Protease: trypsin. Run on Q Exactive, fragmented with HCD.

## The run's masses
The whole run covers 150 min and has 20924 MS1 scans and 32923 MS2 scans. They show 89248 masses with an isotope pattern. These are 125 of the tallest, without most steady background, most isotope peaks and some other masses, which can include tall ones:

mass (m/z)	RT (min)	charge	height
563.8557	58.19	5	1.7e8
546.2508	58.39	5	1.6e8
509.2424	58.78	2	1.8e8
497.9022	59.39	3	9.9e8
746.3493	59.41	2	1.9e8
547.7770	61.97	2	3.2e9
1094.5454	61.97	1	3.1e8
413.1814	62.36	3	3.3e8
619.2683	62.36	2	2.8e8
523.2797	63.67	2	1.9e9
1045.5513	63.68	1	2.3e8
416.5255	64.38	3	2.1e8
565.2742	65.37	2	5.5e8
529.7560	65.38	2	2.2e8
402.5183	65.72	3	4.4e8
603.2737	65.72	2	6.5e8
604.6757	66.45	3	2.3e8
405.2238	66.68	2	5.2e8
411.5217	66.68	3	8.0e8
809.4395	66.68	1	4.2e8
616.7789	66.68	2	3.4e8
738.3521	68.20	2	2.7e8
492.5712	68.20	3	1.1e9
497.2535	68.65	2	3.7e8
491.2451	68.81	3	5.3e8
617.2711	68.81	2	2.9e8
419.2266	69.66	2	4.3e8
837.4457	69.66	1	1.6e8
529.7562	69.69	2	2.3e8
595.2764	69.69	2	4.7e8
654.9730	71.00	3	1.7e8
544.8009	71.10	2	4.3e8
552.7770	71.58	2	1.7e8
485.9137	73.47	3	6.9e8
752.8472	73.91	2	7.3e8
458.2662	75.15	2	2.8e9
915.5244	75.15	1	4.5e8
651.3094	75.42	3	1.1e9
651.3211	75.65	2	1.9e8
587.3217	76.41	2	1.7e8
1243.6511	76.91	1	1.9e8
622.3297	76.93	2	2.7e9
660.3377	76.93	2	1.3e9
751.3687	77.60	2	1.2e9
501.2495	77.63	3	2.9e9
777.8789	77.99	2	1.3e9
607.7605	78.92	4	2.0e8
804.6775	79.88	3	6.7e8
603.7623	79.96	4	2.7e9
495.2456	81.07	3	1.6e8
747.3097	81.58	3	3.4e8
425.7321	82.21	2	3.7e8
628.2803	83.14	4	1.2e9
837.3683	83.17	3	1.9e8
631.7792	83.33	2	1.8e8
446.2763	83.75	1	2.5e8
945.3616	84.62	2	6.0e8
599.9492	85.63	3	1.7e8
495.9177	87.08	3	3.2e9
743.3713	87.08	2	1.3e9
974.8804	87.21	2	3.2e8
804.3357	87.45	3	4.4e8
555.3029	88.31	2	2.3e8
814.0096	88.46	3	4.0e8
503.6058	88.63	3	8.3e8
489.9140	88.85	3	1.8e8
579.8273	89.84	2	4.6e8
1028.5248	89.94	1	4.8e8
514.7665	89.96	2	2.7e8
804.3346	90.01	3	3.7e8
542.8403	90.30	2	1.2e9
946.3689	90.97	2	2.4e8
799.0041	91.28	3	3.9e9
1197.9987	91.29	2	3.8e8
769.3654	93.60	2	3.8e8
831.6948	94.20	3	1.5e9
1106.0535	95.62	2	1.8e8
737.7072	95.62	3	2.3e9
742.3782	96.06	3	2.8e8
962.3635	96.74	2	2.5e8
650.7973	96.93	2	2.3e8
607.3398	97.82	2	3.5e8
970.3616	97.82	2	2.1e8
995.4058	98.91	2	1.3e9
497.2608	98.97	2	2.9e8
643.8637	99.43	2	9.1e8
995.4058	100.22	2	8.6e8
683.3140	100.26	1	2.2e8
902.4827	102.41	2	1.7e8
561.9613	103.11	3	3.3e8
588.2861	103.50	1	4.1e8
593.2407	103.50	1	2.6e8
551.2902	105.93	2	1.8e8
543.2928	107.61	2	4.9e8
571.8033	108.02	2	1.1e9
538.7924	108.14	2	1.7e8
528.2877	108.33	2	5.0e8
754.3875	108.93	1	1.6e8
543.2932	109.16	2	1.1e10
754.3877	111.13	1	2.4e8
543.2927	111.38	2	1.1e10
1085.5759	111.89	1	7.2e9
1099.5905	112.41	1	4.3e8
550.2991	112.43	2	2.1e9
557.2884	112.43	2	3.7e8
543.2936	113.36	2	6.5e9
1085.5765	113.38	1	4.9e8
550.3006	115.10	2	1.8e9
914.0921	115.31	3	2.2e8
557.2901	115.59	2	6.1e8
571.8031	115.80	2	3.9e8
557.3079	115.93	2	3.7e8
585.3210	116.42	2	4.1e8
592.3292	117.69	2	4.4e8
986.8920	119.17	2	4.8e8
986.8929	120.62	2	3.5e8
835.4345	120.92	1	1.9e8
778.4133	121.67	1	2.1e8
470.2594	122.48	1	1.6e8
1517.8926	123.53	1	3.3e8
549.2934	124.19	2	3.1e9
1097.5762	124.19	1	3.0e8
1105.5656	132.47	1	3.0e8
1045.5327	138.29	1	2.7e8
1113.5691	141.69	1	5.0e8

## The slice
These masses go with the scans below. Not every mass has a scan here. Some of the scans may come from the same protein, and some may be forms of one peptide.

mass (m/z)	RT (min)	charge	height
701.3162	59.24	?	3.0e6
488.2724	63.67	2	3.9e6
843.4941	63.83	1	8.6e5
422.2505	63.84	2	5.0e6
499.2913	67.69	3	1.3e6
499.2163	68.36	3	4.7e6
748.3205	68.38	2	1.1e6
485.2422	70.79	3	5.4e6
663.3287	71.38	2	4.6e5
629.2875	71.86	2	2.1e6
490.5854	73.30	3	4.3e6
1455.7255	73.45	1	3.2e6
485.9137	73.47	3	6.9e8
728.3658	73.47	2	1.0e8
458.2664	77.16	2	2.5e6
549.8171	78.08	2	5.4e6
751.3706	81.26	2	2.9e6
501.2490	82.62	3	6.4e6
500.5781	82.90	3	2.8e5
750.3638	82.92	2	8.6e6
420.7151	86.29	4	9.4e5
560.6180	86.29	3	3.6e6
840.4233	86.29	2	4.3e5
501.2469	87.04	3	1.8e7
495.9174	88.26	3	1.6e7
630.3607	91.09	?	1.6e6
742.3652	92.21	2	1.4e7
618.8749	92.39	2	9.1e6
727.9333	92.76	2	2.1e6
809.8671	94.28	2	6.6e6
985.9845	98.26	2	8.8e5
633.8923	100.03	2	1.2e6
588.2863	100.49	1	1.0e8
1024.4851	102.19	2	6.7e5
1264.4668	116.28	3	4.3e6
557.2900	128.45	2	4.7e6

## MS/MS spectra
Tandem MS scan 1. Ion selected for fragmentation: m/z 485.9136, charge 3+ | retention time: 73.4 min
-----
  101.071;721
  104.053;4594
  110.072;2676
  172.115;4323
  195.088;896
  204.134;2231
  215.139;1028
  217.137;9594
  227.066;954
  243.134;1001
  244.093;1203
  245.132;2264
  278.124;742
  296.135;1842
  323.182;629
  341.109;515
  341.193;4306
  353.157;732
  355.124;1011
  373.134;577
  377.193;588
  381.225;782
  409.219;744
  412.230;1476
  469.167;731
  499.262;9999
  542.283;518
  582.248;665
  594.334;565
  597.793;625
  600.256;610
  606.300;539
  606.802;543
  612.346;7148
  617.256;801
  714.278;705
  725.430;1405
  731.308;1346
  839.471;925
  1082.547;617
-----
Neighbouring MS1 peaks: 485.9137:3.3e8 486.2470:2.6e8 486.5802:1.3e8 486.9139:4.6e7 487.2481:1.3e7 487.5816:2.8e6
Shortlist:
1) MLEDQNLISAHGK | 0.99
Peak labels:
101.071,imm(Q)
104.053,imm(M)
110.072,imm(H)
195.088,internal-HG
204.134,y2
215.139,internal-LE-CO
217.137,a2
243.134,internal-LE
244.093,internal-DQ
245.132,b2
278.124,internal-SAH-H2O
296.135,internal-SAH
323.182,y3-H2O
341.193,y3
353.157,internal-SAHG
355.124,internal-EDQ-H2O
373.134,internal-EDQ
409.219,internal-ISAH
412.230,y4
499.262,y5
594.334,y6-H2O
597.793,y11-NH3++
606.300,y11++
606.802,y11++ M+1
612.346,y6
617.256,b5
714.278,b6-NH3
725.430,y7
731.308,b6
839.471,y8

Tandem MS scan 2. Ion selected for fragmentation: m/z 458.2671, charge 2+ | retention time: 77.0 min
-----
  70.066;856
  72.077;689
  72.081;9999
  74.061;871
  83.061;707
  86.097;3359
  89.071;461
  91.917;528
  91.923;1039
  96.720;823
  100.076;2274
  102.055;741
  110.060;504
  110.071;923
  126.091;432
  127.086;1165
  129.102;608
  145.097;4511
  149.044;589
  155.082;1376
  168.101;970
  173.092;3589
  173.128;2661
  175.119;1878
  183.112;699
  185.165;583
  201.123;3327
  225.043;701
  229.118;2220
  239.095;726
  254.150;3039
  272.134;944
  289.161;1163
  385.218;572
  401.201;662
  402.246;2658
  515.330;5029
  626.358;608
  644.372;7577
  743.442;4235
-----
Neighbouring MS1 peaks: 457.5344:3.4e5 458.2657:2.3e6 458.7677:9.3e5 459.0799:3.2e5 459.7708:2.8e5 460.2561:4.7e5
Shortlist:
1) DLTALLNR | 0.85
Peak labels:
74.061,imm(T)
86.097,imm(L/I)
175.119,y1
201.123,a2
229.118,b2
272.134,y2-NH3
289.161,y2
385.218,y3-NH3
401.201,b4
402.246,y3
515.330,y4

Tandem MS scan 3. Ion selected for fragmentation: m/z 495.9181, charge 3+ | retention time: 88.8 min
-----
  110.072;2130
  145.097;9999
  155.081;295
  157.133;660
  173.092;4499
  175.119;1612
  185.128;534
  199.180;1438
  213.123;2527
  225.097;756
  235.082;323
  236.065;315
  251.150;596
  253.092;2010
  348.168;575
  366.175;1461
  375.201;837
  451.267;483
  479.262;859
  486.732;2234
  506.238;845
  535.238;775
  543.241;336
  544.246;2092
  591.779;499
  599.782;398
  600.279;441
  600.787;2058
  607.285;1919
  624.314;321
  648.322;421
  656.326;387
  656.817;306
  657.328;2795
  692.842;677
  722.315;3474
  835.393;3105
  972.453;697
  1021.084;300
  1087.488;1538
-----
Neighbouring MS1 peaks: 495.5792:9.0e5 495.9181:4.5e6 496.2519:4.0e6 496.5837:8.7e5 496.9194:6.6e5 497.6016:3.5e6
Shortlist:
1) TALVT(fo)HLDTMAER | 0.90
Peak labels:
110.072,imm(H)
145.097,a2
155.081,b2-H2O
157.133,internal-AL-CO
173.092,b2
175.119,y1
185.128,internal-AL
251.150,internal-HL
348.168,internal-VT(fo)H-H2O
366.175,internal-VT(fo)H
375.201,y3
479.262,internal-LVT(fo)H
486.732,y8++
506.238,y4
591.779,y10-H2O++
600.787,y10++
607.285,y5
648.322,y11-H2O++
657.328,y11++
692.842,y12++
722.315,y6
835.393,y7
972.453,y8

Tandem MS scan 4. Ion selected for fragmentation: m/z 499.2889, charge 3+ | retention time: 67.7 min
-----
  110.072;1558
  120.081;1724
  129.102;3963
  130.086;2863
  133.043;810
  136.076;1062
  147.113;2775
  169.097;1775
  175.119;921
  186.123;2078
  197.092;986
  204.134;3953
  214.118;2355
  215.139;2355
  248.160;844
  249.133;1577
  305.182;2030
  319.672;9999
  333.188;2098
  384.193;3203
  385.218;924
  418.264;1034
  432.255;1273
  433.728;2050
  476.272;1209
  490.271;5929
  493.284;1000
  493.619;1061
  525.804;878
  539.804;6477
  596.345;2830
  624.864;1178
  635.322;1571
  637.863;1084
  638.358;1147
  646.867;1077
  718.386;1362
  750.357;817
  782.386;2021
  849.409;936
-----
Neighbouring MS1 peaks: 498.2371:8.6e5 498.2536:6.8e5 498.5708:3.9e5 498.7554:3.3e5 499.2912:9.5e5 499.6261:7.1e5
Shortlist:
1) IRRD(-h2o)DEVIVLTGK | 0.45
2) IRRDD(-h2o)EVIVLTGK | 0.45
Peak labels, assuming the first:
129.102,y1-H2O
130.086,y1-NH3
147.113,y1
186.123,y2-H2O
204.134,y2
215.139,internal-LT
305.182,y3
319.672,b5++
384.193,b6++
418.264,y4
433.728,b7++
490.271,b8++
493.284,p-H2O+++
493.619,p-NH3+++
539.804,b9++
596.345,b10++
637.863,b11-H2O++
638.358,b11-NH3++
646.867,b11++
750.357,b6-NH3

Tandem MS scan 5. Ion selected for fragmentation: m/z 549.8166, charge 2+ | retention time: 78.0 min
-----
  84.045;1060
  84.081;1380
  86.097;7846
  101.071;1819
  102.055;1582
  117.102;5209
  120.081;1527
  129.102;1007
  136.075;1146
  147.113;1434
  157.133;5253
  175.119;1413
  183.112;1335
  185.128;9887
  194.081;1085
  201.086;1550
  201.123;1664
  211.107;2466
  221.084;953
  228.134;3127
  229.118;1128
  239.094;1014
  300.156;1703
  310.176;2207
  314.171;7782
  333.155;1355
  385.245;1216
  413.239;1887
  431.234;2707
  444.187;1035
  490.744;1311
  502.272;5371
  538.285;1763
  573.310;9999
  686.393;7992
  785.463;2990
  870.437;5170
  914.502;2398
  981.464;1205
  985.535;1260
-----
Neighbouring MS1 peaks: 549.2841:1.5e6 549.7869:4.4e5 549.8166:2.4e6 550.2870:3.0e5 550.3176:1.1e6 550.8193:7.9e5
Shortlist: no confident match

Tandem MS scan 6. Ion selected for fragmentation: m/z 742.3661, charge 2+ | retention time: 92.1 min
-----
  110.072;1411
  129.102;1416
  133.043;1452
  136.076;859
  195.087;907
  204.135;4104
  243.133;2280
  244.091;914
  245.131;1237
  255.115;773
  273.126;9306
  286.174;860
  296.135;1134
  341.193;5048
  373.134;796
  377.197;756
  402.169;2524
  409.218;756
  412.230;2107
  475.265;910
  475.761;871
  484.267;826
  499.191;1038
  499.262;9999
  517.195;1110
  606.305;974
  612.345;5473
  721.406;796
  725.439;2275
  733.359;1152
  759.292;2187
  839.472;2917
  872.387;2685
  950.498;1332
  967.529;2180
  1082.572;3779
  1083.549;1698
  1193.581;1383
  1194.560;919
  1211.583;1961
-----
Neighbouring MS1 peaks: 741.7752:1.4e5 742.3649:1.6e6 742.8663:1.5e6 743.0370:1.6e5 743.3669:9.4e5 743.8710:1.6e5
Relative to scan 1, the neutral mass is about 28.00 Da heavier. Shared peaks include that scan's y2, y3, y4, y5, y6, y8 and y11++. Shifted by that mass: that scan's b2 to 273.126, b6 to 759.292.
Shortlist:
1) (fo)-MLEDQNLISAHGK | 0.75
Peak labels:
110.072,imm(H)
129.102,y1-H2O
195.087,internal-HG
204.135,y2
243.133,internal-LE
244.091,internal-DQ
245.131,a2
255.115,b2-H2O
273.126,b2
296.135,internal-SAH
341.193,y3
373.134,internal-EDQ
402.169,b3
409.218,internal-ISAH
412.230,y4
475.265,y9-H2O++
475.761,y9-NH3++
484.267,y9++
499.191,b4-H2O
499.262,y5
517.195,b4
606.305,y11++
612.345,y6
733.359,p-H2O++
759.292,b6
839.472,y8
872.387,b7
950.498,y9-NH3
967.529,y9
1193.581,y11-H2O

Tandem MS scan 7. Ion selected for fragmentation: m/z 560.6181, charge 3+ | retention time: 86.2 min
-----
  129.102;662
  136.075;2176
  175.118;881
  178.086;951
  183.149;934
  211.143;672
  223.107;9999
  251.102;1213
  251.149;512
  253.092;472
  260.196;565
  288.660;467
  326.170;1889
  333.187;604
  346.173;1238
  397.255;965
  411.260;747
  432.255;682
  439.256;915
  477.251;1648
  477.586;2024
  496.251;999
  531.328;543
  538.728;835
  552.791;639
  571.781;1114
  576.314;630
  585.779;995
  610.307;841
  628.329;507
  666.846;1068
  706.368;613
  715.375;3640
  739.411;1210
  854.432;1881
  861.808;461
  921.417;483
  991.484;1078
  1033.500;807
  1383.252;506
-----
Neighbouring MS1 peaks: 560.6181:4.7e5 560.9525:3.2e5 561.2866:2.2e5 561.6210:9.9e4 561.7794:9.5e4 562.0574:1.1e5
Shortlist:
1) SYPLDIHS(fo)VQDHLK | 0.90
Peak labels:
129.102,y1-H2O
136.075,imm(Y)
183.149,internal-PL-CO
211.143,internal-PL
223.107,a2
251.102,b2
251.149,internal-IH
253.092,internal-HS(fo)
260.196,y2
326.170,internal-PLD
397.255,y3
439.256,internal-PLDI
477.251,y12+++
477.586,y12+++ M+1
496.251,y8++
552.791,y9++
576.314,internal-PLDIH
610.307,y10++
666.846,y11++
706.368,y12-H2O++
715.375,y12++
739.411,y6
854.432,y7
991.484,y8

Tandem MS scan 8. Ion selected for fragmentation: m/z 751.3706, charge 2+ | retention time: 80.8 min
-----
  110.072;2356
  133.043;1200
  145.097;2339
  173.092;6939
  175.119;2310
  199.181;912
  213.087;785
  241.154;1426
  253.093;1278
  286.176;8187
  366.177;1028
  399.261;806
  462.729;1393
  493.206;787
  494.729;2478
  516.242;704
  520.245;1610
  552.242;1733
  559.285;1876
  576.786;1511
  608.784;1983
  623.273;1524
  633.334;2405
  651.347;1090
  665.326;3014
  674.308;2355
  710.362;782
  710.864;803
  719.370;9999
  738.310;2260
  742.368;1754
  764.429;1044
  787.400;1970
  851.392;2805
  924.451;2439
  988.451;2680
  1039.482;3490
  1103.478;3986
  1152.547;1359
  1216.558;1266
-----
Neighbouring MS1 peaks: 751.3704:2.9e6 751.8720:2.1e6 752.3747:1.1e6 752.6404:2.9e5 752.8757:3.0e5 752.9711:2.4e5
Compared with scan 3, this peptide measures about 15.99 Da heavier. Recurring here: that scan's b2 and y1. Moved by the same mass, divided by the ion's charge: that scan's y6 to 738.310, y7 to 851.392, y8 to 988.451, y8++ to 494.729, y10++ to 608.784.
Shortlist:
1) TALVT(fo)HLDTM(ox)AER | 0.90
Peak labels:
110.072,imm(H)
145.097,a2
173.092,b2
175.119,y1
286.176,b3
366.177,internal-VT(fo)H
462.729,y8-CH4SO++
494.729,y8++
559.285,y5-CH4SO
576.786,y10-CH4SO++
608.784,y10++
633.334,b6-H2O
651.347,b6
665.326,y11++
674.308,y6-CH4SO
719.370,p-CH4SO++
738.310,y6
742.368,p-H2O++
764.429,b7
851.392,y7
924.451,y8-CH4SO
988.451,y8
1216.558,y10

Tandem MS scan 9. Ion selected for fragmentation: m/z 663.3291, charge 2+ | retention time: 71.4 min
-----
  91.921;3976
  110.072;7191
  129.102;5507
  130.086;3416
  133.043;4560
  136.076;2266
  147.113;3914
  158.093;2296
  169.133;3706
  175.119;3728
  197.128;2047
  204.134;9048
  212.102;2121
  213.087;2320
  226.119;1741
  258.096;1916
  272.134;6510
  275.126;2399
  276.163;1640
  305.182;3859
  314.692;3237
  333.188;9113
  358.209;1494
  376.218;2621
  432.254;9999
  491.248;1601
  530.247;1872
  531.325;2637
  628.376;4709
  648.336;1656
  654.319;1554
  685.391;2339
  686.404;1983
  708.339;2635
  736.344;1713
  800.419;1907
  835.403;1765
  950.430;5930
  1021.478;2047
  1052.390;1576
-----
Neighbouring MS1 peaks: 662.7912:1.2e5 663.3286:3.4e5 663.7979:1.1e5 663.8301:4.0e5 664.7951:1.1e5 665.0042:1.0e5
Shortlist:
1) RDW(ox)YVVDATGK | 0.70
Peak labels:
129.102,y1-H2O
130.086,y1-NH3
136.076,imm(Y)
147.113,y1
204.134,y2
272.134,b2
305.182,y3
358.209,y4-H2O
376.218,y4
491.248,y5
654.319,p-H2O++
736.344,b5
835.403,b6
950.430,b7
1021.478,b8

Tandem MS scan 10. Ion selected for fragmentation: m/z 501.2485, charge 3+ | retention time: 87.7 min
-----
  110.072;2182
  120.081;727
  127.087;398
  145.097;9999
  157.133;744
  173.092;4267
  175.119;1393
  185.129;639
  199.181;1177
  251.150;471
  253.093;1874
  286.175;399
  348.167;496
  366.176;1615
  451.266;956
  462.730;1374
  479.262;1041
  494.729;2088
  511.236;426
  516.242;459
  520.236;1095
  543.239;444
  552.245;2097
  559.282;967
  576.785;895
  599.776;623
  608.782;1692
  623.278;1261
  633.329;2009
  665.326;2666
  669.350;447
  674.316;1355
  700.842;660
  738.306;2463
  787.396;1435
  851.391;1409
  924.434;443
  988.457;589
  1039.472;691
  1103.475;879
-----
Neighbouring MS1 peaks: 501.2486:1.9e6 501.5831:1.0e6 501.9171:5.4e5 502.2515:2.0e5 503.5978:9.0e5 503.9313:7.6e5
The same neutral mass as scan 8, at another charge, but 7 min later. Recurring here: scan 8's b3, y1, y6, y7, y8, y8++, y10++ and y11++.
Shortlist:
1) TALVT(fo)HLDTM(ox)AER | 0.90
Peak labels:
110.072,imm(H)
145.097,a2
157.133,internal-AL-CO
173.092,b2
175.119,y1
185.129,internal-AL
251.150,internal-HL
286.175,b3
348.167,internal-VT(fo)H-H2O
366.176,internal-VT(fo)H
462.730,y8-CH4SO++
479.262,internal-LVT(fo)H
494.729,y8++
559.282,y5-CH4SO
576.785,y10-CH4SO++
599.776,y10-H2O++
608.782,y10++
623.278,y5
633.329,b6-H2O
665.326,y11++
700.842,y12++
738.306,y6
787.396,y7-CH4SO
851.391,y7
988.457,y8

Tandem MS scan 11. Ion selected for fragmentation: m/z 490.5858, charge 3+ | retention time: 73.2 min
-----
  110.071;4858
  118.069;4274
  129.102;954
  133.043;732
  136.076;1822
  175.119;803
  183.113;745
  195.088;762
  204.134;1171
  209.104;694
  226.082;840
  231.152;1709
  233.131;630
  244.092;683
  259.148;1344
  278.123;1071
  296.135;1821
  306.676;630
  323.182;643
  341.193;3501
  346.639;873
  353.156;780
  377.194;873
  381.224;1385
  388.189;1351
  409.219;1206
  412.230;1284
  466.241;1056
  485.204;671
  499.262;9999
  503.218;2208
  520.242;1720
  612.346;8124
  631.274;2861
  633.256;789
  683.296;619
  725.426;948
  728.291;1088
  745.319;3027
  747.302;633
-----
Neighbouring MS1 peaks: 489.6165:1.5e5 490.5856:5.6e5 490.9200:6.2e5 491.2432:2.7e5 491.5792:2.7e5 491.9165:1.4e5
Shortlist: unassigned

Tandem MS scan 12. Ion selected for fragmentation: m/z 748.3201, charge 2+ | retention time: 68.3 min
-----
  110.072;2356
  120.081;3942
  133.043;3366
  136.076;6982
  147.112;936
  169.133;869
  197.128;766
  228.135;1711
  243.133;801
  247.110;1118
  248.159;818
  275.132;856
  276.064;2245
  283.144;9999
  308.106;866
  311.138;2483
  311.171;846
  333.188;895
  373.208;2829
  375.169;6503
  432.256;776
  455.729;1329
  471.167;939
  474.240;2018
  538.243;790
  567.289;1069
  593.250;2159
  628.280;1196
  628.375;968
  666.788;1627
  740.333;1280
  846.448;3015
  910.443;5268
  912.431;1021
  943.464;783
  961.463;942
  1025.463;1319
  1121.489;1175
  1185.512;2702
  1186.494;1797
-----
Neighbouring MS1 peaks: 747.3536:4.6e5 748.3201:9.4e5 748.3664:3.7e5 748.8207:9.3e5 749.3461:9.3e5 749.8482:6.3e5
Shortlist:
1) YFC(cam)DPVM(ox)GHPEK | 0.99
Peak labels:
110.072,imm(H)
120.081,imm(F)
133.043,imm(C(cam))
136.076,imm(Y)
147.112,y1
169.133,internal-PV-CO
197.128,internal-PV
247.110,internal-VM(ox)
276.064,internal-C(cam)D
283.144,a2
308.106,internal-FC(cam)
311.138,b2
373.208,y3
455.729,y8++
471.167,b3
538.243,internal-PVM(ox)GH
567.289,y5
593.250,y10++
666.788,y11++
846.448,y8-CH4SO
910.443,y8
1025.463,y9
1185.512,y10

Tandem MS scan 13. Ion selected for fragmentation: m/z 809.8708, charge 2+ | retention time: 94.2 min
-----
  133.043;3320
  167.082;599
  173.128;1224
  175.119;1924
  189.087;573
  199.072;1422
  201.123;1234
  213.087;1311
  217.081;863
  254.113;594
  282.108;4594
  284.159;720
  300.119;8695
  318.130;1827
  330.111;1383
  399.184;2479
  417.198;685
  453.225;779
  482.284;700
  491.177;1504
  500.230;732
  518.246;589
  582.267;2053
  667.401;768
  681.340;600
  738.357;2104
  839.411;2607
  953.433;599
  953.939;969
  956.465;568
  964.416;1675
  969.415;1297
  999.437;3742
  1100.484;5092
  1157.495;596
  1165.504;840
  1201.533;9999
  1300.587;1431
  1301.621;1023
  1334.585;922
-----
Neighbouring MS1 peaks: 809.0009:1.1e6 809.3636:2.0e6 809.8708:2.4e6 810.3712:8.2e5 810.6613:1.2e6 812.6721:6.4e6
Shortlist:
1) ETAKSTC(cam)TGVEMFR with an M+2 precursor | 0.90
Peak labels:
133.043,imm(C(cam))
175.119,y1
213.087,b2-H2O
453.225,y3
500.230,y8++
518.246,b10++
582.267,y4
681.340,y5
738.357,y6
839.411,y7
999.437,y8
1100.484,y9

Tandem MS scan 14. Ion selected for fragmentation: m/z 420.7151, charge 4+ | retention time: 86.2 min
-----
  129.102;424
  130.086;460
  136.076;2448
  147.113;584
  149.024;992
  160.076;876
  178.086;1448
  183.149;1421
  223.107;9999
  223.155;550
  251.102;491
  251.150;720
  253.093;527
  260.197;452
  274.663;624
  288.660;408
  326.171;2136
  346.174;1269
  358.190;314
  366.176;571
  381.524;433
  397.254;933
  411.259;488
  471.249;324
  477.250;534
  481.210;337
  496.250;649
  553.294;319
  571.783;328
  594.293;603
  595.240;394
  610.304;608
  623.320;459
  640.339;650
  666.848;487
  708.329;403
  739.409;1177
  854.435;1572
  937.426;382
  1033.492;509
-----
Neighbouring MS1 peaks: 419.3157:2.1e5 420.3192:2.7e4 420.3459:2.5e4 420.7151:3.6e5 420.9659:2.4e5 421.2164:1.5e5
Same neutral mass as scan 7, at another charge and at about the same time. Shared peaks include that scan's y2, y3, y6, y7, y8++, y10++, y11++ and y12+++.
Shortlist:
1) SYPLDIHS(fo)VQDHLK | 0.90
Peak labels:
129.102,y1-H2O
130.086,y1-NH3
136.076,imm(Y)
147.113,y1
223.107,a2
223.155,internal-IH-CO
251.102,b2
251.150,internal-IH
253.093,internal-HS(fo)
260.197,y2
326.171,internal-PLD
358.190,y12++++
366.176,internal-DIH
397.254,y3
477.250,y12+++
496.250,y8++
610.304,y10++
623.320,y5-NH3
640.339,y5
666.848,y11++
739.409,y6
854.435,y7

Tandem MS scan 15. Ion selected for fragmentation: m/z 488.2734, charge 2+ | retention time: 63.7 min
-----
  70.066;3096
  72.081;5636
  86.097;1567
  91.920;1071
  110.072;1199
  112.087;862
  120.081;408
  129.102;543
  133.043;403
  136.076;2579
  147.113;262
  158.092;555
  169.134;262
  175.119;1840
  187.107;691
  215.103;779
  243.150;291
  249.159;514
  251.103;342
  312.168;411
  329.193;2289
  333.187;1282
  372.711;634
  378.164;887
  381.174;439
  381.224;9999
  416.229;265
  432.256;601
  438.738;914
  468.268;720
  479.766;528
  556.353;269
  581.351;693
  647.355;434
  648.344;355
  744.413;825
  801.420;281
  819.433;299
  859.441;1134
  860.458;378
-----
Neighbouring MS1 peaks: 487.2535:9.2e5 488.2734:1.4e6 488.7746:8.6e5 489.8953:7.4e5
Shortlist:
1) VDYLRPGR | 0.99
Peak labels:
70.066,imm(P)
72.081,imm(V)
86.097,imm(L/I)
112.087,imm(R-NH3)
136.076,imm(Y)
158.092,y1-NH3
175.119,y1
187.107,a2
215.103,b2
243.150,y4++
312.168,y3-NH3
329.193,y3
372.711,b6++
378.164,b3
381.224,y6++
438.738,y7++
468.268,y4-NH3
479.766,p-NH3++
581.351,y5-NH3
647.355,b5
744.413,b6
801.420,b7
859.441,y7-NH3

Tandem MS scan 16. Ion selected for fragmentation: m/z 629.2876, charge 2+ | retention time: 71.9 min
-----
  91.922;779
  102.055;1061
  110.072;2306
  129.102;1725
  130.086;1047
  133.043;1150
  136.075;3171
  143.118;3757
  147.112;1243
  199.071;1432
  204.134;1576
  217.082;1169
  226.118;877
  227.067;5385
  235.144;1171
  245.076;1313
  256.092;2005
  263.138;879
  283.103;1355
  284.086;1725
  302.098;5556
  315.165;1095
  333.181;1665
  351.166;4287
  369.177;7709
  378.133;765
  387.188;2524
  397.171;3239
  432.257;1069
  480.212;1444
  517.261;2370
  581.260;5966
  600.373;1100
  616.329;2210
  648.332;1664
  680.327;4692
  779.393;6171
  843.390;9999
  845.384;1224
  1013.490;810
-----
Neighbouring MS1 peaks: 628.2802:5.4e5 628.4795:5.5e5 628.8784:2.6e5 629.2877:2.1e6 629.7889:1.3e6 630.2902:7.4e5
Shortlist: unknown

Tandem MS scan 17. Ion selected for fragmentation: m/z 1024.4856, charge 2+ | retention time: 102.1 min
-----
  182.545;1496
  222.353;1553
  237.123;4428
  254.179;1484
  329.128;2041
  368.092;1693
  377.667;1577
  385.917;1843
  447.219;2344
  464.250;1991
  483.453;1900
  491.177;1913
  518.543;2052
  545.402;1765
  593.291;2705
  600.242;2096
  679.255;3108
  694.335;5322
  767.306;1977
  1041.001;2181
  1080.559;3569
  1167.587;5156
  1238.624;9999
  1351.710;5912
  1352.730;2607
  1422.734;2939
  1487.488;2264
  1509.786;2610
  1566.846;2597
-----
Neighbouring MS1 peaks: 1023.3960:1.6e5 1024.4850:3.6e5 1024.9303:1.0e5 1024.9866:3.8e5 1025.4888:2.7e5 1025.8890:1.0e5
Shortlist:
1) TYGC(cam)GSAIASSSLVTEW(diox)VK | 0.90
Peak labels:
237.123,a2
447.219,y3-NH3
464.250,y3
593.291,y4
679.255,b7-H2O
694.335,y5
1080.559,y9
1167.587,y10
1238.624,y11
1351.710,y12
1422.734,y13
1509.786,y14

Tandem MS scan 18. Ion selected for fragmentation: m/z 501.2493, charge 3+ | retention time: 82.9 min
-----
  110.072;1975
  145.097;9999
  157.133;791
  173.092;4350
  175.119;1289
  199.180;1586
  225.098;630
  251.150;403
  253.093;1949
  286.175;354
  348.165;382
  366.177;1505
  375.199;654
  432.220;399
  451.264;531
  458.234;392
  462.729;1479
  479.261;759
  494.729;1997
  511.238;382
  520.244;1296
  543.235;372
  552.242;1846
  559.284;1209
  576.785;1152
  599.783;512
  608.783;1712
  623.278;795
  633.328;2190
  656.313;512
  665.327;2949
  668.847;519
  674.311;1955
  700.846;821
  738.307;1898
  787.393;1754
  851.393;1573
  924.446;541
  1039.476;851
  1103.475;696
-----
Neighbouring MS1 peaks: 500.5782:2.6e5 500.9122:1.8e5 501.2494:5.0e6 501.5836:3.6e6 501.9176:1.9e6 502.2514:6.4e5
Same neutral mass as scan 8, at another charge, but 2 min later. The peaks in common include scan 8's b2, b3, y1, y6, y7, y8++, y10++ and y11++.
Shortlist:
1) TALVT(fo)HLDTM(ox)AER | 0.90
Peak labels:
110.072,imm(H)
145.097,a2
173.092,b2
175.119,y1
251.150,internal-HL
286.175,b3
348.165,internal-VT(fo)H-H2O
366.177,internal-VT(fo)H
375.199,y3
458.234,y4-CH4SO
462.729,y8-CH4SO++
479.261,internal-LVT(fo)H
494.729,y8++
559.284,y5-CH4SO
576.785,y10-CH4SO++
608.783,y10++
623.278,y5
633.328,b6-H2O
665.327,y11++
668.847,y12-CH4SO++
674.311,y6-CH4SO
700.846,y12++
738.307,y6
787.393,y7-CH4SO
851.393,y7

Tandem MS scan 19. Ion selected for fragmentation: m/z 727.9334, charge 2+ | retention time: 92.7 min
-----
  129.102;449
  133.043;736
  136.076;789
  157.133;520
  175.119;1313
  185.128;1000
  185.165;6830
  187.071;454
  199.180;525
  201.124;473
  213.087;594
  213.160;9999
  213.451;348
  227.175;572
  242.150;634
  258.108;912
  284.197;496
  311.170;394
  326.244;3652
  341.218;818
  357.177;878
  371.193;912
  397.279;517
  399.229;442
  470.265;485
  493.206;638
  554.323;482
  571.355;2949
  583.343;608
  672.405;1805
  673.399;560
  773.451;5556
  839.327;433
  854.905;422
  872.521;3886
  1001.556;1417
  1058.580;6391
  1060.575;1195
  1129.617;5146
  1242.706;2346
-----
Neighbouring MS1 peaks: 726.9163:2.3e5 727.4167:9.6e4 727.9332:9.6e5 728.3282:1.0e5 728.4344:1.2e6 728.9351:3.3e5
Shortlist: none found

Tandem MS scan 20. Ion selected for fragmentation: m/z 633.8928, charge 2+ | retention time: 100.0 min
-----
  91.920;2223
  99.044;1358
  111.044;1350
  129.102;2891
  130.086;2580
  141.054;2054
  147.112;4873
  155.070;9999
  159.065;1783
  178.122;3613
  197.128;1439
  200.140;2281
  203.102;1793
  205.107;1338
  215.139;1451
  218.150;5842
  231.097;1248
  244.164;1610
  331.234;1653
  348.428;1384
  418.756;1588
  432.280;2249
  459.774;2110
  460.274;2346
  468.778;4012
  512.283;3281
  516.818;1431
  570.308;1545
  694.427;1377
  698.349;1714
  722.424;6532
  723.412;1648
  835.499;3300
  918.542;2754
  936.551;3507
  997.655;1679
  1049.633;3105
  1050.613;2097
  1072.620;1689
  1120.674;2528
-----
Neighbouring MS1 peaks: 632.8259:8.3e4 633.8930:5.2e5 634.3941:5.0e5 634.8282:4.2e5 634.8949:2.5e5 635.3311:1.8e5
Shortlist:
1) (fo)-RVVEPLITLAK | 0.50
Peak labels:
129.102,y1-H2O
130.086,y1-NH3
147.112,y1
197.128,internal-IT-H2O
200.140,y2-H2O
215.139,internal-IT
218.150,y2
331.234,y3
432.280,y4
459.774,b8-H2O++
460.274,b8-H2O++ M+1
468.778,b8++
512.283,b4
694.427,a6
722.424,b6
835.499,b7
918.542,b8-H2O
936.551,b8
1049.633,b9
1120.674,b10

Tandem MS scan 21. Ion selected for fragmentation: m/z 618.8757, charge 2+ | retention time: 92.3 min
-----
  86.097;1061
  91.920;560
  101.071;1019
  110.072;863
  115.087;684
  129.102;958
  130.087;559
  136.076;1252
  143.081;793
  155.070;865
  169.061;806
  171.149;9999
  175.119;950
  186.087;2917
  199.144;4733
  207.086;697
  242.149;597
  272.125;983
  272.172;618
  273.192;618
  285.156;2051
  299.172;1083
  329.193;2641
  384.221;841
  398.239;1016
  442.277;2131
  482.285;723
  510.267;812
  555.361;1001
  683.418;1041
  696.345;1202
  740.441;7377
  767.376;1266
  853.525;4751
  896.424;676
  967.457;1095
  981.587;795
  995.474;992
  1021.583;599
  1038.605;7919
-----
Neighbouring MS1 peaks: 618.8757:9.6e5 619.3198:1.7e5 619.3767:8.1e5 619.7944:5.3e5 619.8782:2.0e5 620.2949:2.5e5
Shortlist: no reliable match

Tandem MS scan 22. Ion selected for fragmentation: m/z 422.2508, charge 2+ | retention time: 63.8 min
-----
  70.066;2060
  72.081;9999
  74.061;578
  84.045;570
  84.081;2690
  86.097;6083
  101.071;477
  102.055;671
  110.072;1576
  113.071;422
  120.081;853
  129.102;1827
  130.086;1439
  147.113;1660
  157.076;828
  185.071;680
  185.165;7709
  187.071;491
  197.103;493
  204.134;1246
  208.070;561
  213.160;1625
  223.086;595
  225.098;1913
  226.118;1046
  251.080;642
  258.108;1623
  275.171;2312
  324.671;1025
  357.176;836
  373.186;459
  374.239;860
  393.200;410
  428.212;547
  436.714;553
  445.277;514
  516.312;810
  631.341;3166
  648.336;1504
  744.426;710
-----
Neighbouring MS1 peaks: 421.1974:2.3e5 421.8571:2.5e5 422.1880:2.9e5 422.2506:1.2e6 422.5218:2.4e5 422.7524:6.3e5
Shortlist:
1) VLDAALGGK | 0.99
Peak labels:
72.081,imm(V)
84.081,imm(K-NH3)
86.097,imm(L/I)
129.102,y1-H2O
130.086,y1-NH3
147.113,y1
185.165,a2
187.071,internal-DA
204.134,y2
213.160,b2
258.108,internal-DAA
374.239,y4
445.277,y5
516.312,y6
631.341,y7
744.426,y8

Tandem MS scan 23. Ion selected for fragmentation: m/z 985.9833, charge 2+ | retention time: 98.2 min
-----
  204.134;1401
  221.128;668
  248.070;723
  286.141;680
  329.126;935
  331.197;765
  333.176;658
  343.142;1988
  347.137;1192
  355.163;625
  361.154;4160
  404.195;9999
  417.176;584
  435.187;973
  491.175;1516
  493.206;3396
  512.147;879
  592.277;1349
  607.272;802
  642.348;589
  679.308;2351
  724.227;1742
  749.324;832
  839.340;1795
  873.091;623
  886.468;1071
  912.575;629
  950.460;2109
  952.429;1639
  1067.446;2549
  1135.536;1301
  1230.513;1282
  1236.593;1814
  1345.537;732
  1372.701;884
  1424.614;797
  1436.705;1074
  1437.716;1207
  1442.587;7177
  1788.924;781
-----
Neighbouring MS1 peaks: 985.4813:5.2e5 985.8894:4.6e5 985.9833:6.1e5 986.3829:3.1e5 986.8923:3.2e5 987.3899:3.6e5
Shortlist:
1) FTGEVSLTGQPFVM(ox)DPTK with an M+1 precursor | 0.90
Peak labels:
221.128,a2
417.176,b4-H2O
435.187,b4
607.272,y5
886.468,y8-CH4SO
950.460,y8
1135.536,y10
1236.593,y11
1372.701,y13-CH4SO
1436.705,y13
1437.716,y13 M+1

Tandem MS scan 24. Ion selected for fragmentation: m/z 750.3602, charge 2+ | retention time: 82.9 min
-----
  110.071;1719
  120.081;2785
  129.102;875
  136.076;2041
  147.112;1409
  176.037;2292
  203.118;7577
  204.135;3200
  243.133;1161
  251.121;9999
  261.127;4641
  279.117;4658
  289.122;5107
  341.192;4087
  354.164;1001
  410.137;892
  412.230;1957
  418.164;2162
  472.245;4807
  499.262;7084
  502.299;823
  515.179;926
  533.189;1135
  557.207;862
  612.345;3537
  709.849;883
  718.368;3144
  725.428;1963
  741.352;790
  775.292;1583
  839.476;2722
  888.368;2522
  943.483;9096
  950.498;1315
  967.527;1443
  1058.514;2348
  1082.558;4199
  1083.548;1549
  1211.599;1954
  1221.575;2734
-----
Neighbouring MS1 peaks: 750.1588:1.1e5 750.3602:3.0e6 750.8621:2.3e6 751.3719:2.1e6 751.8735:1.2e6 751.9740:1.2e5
Against scan 1, the neutral mass is about 43.99 Da heavier. Shared peaks include scan 1's y2, y3, y4, y5, y6, y7 and y8. Shifted by that mass: scan 1's b2 to 289.122, b6 to 775.292.
Shortlist:
1) (fo)-M(ox)LEDQNLISAHGK | 0.90
Peak labels:
110.071,imm(H)
129.102,y1-H2O
147.112,y1
176.037,b1
204.135,y2
243.133,internal-LE
261.127,a2
289.122,b2
341.192,y3
354.164,b3-CH4SO
412.230,y4
418.164,b3
499.262,y5
515.179,b4-H2O
533.189,b4
612.345,y6
725.428,y7
741.352,p-H2O++
775.292,b6
839.476,y8
888.368,b7
950.498,y9-NH3
967.527,y9
1082.558,y10
1211.599,y11

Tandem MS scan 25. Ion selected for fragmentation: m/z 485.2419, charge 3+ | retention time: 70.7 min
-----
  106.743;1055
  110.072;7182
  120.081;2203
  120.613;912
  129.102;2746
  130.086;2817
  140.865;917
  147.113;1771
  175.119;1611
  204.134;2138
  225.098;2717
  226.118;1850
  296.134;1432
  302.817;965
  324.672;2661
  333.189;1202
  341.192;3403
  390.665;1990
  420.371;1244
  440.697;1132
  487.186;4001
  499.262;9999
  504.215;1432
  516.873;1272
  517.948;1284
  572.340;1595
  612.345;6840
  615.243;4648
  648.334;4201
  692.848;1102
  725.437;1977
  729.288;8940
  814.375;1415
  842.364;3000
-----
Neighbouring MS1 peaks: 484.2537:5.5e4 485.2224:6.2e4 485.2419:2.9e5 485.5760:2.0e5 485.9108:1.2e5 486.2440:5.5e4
Compared with scan 1, this peptide measures about 2.02 Da lighter. Recurring here: that scan's y2, y3, y5, y6 and y7. Shifted by that mass: that scan's b5 to 615.243, b6 to 729.288.
Shortlist:
1) M(ox)LED(-h2o)QNLISAHGK | 0.65
2) M(ox)LE(-h2o)DQNLISAHGK | 0.20
Peak labels, assuming the first:
110.072,imm(H)
129.102,y1-H2O
130.086,y1-NH3
147.113,y1
204.134,y2
296.134,internal-SAH
341.192,y3
487.186,b4
499.262,y5
612.345,y6
615.243,b5
725.437,y7
729.288,b6
814.375,a7
842.364,b7

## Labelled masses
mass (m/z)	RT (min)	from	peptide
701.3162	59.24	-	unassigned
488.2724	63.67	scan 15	VDYLRPGR
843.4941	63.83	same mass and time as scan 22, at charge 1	VLDAALGGK
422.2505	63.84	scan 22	VLDAALGGK
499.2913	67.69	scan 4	IRRD(-h2o)DEVIVLTGK (site uncertain)
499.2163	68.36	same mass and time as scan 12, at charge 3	YFC(cam)DPVM(ox)GHPEK
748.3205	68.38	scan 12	YFC(cam)DPVM(ox)GHPEK
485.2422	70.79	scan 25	M(ox)LED(-h2o)QNLISAHGK (site uncertain)
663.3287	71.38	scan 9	RDW(ox)YVVDATGK (uncertain)
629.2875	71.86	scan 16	unassigned
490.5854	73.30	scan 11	unassigned
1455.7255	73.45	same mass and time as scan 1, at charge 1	MLEDQNLISAHGK
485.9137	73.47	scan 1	MLEDQNLISAHGK
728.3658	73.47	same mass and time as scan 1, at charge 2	MLEDQNLISAHGK
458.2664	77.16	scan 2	DLTALLNR
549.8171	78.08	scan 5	unassigned
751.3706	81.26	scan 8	TALVT(fo)HLDTM(ox)AER
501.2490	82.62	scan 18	TALVT(fo)HLDTM(ox)AER
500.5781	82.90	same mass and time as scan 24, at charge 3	(fo)-M(ox)LEDQNLISAHGK
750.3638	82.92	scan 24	(fo)-M(ox)LEDQNLISAHGK
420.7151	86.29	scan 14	SYPLDIHS(fo)VQDHLK
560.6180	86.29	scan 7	SYPLDIHS(fo)VQDHLK
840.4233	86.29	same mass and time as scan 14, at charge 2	SYPLDIHS(fo)VQDHLK
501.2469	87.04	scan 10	TALVT(fo)HLDTM(ox)AER
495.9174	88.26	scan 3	TALVT(fo)HLDTMAER
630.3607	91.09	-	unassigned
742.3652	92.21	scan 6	(fo)-MLEDQNLISAHGK (uncertain)
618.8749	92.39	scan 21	unassigned
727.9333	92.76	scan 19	unassigned
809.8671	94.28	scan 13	ETAKSTC(cam)TGVEMFR with an M+2 precursor
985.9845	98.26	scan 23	FTGEVSLTGQPFVM(ox)DPTK with an M+1 precursor
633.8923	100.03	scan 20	(fo)-RVVEPLITLAK (uncertain)
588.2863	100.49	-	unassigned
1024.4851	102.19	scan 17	TYGC(cam)GSAIASSSLVTEW(diox)VK
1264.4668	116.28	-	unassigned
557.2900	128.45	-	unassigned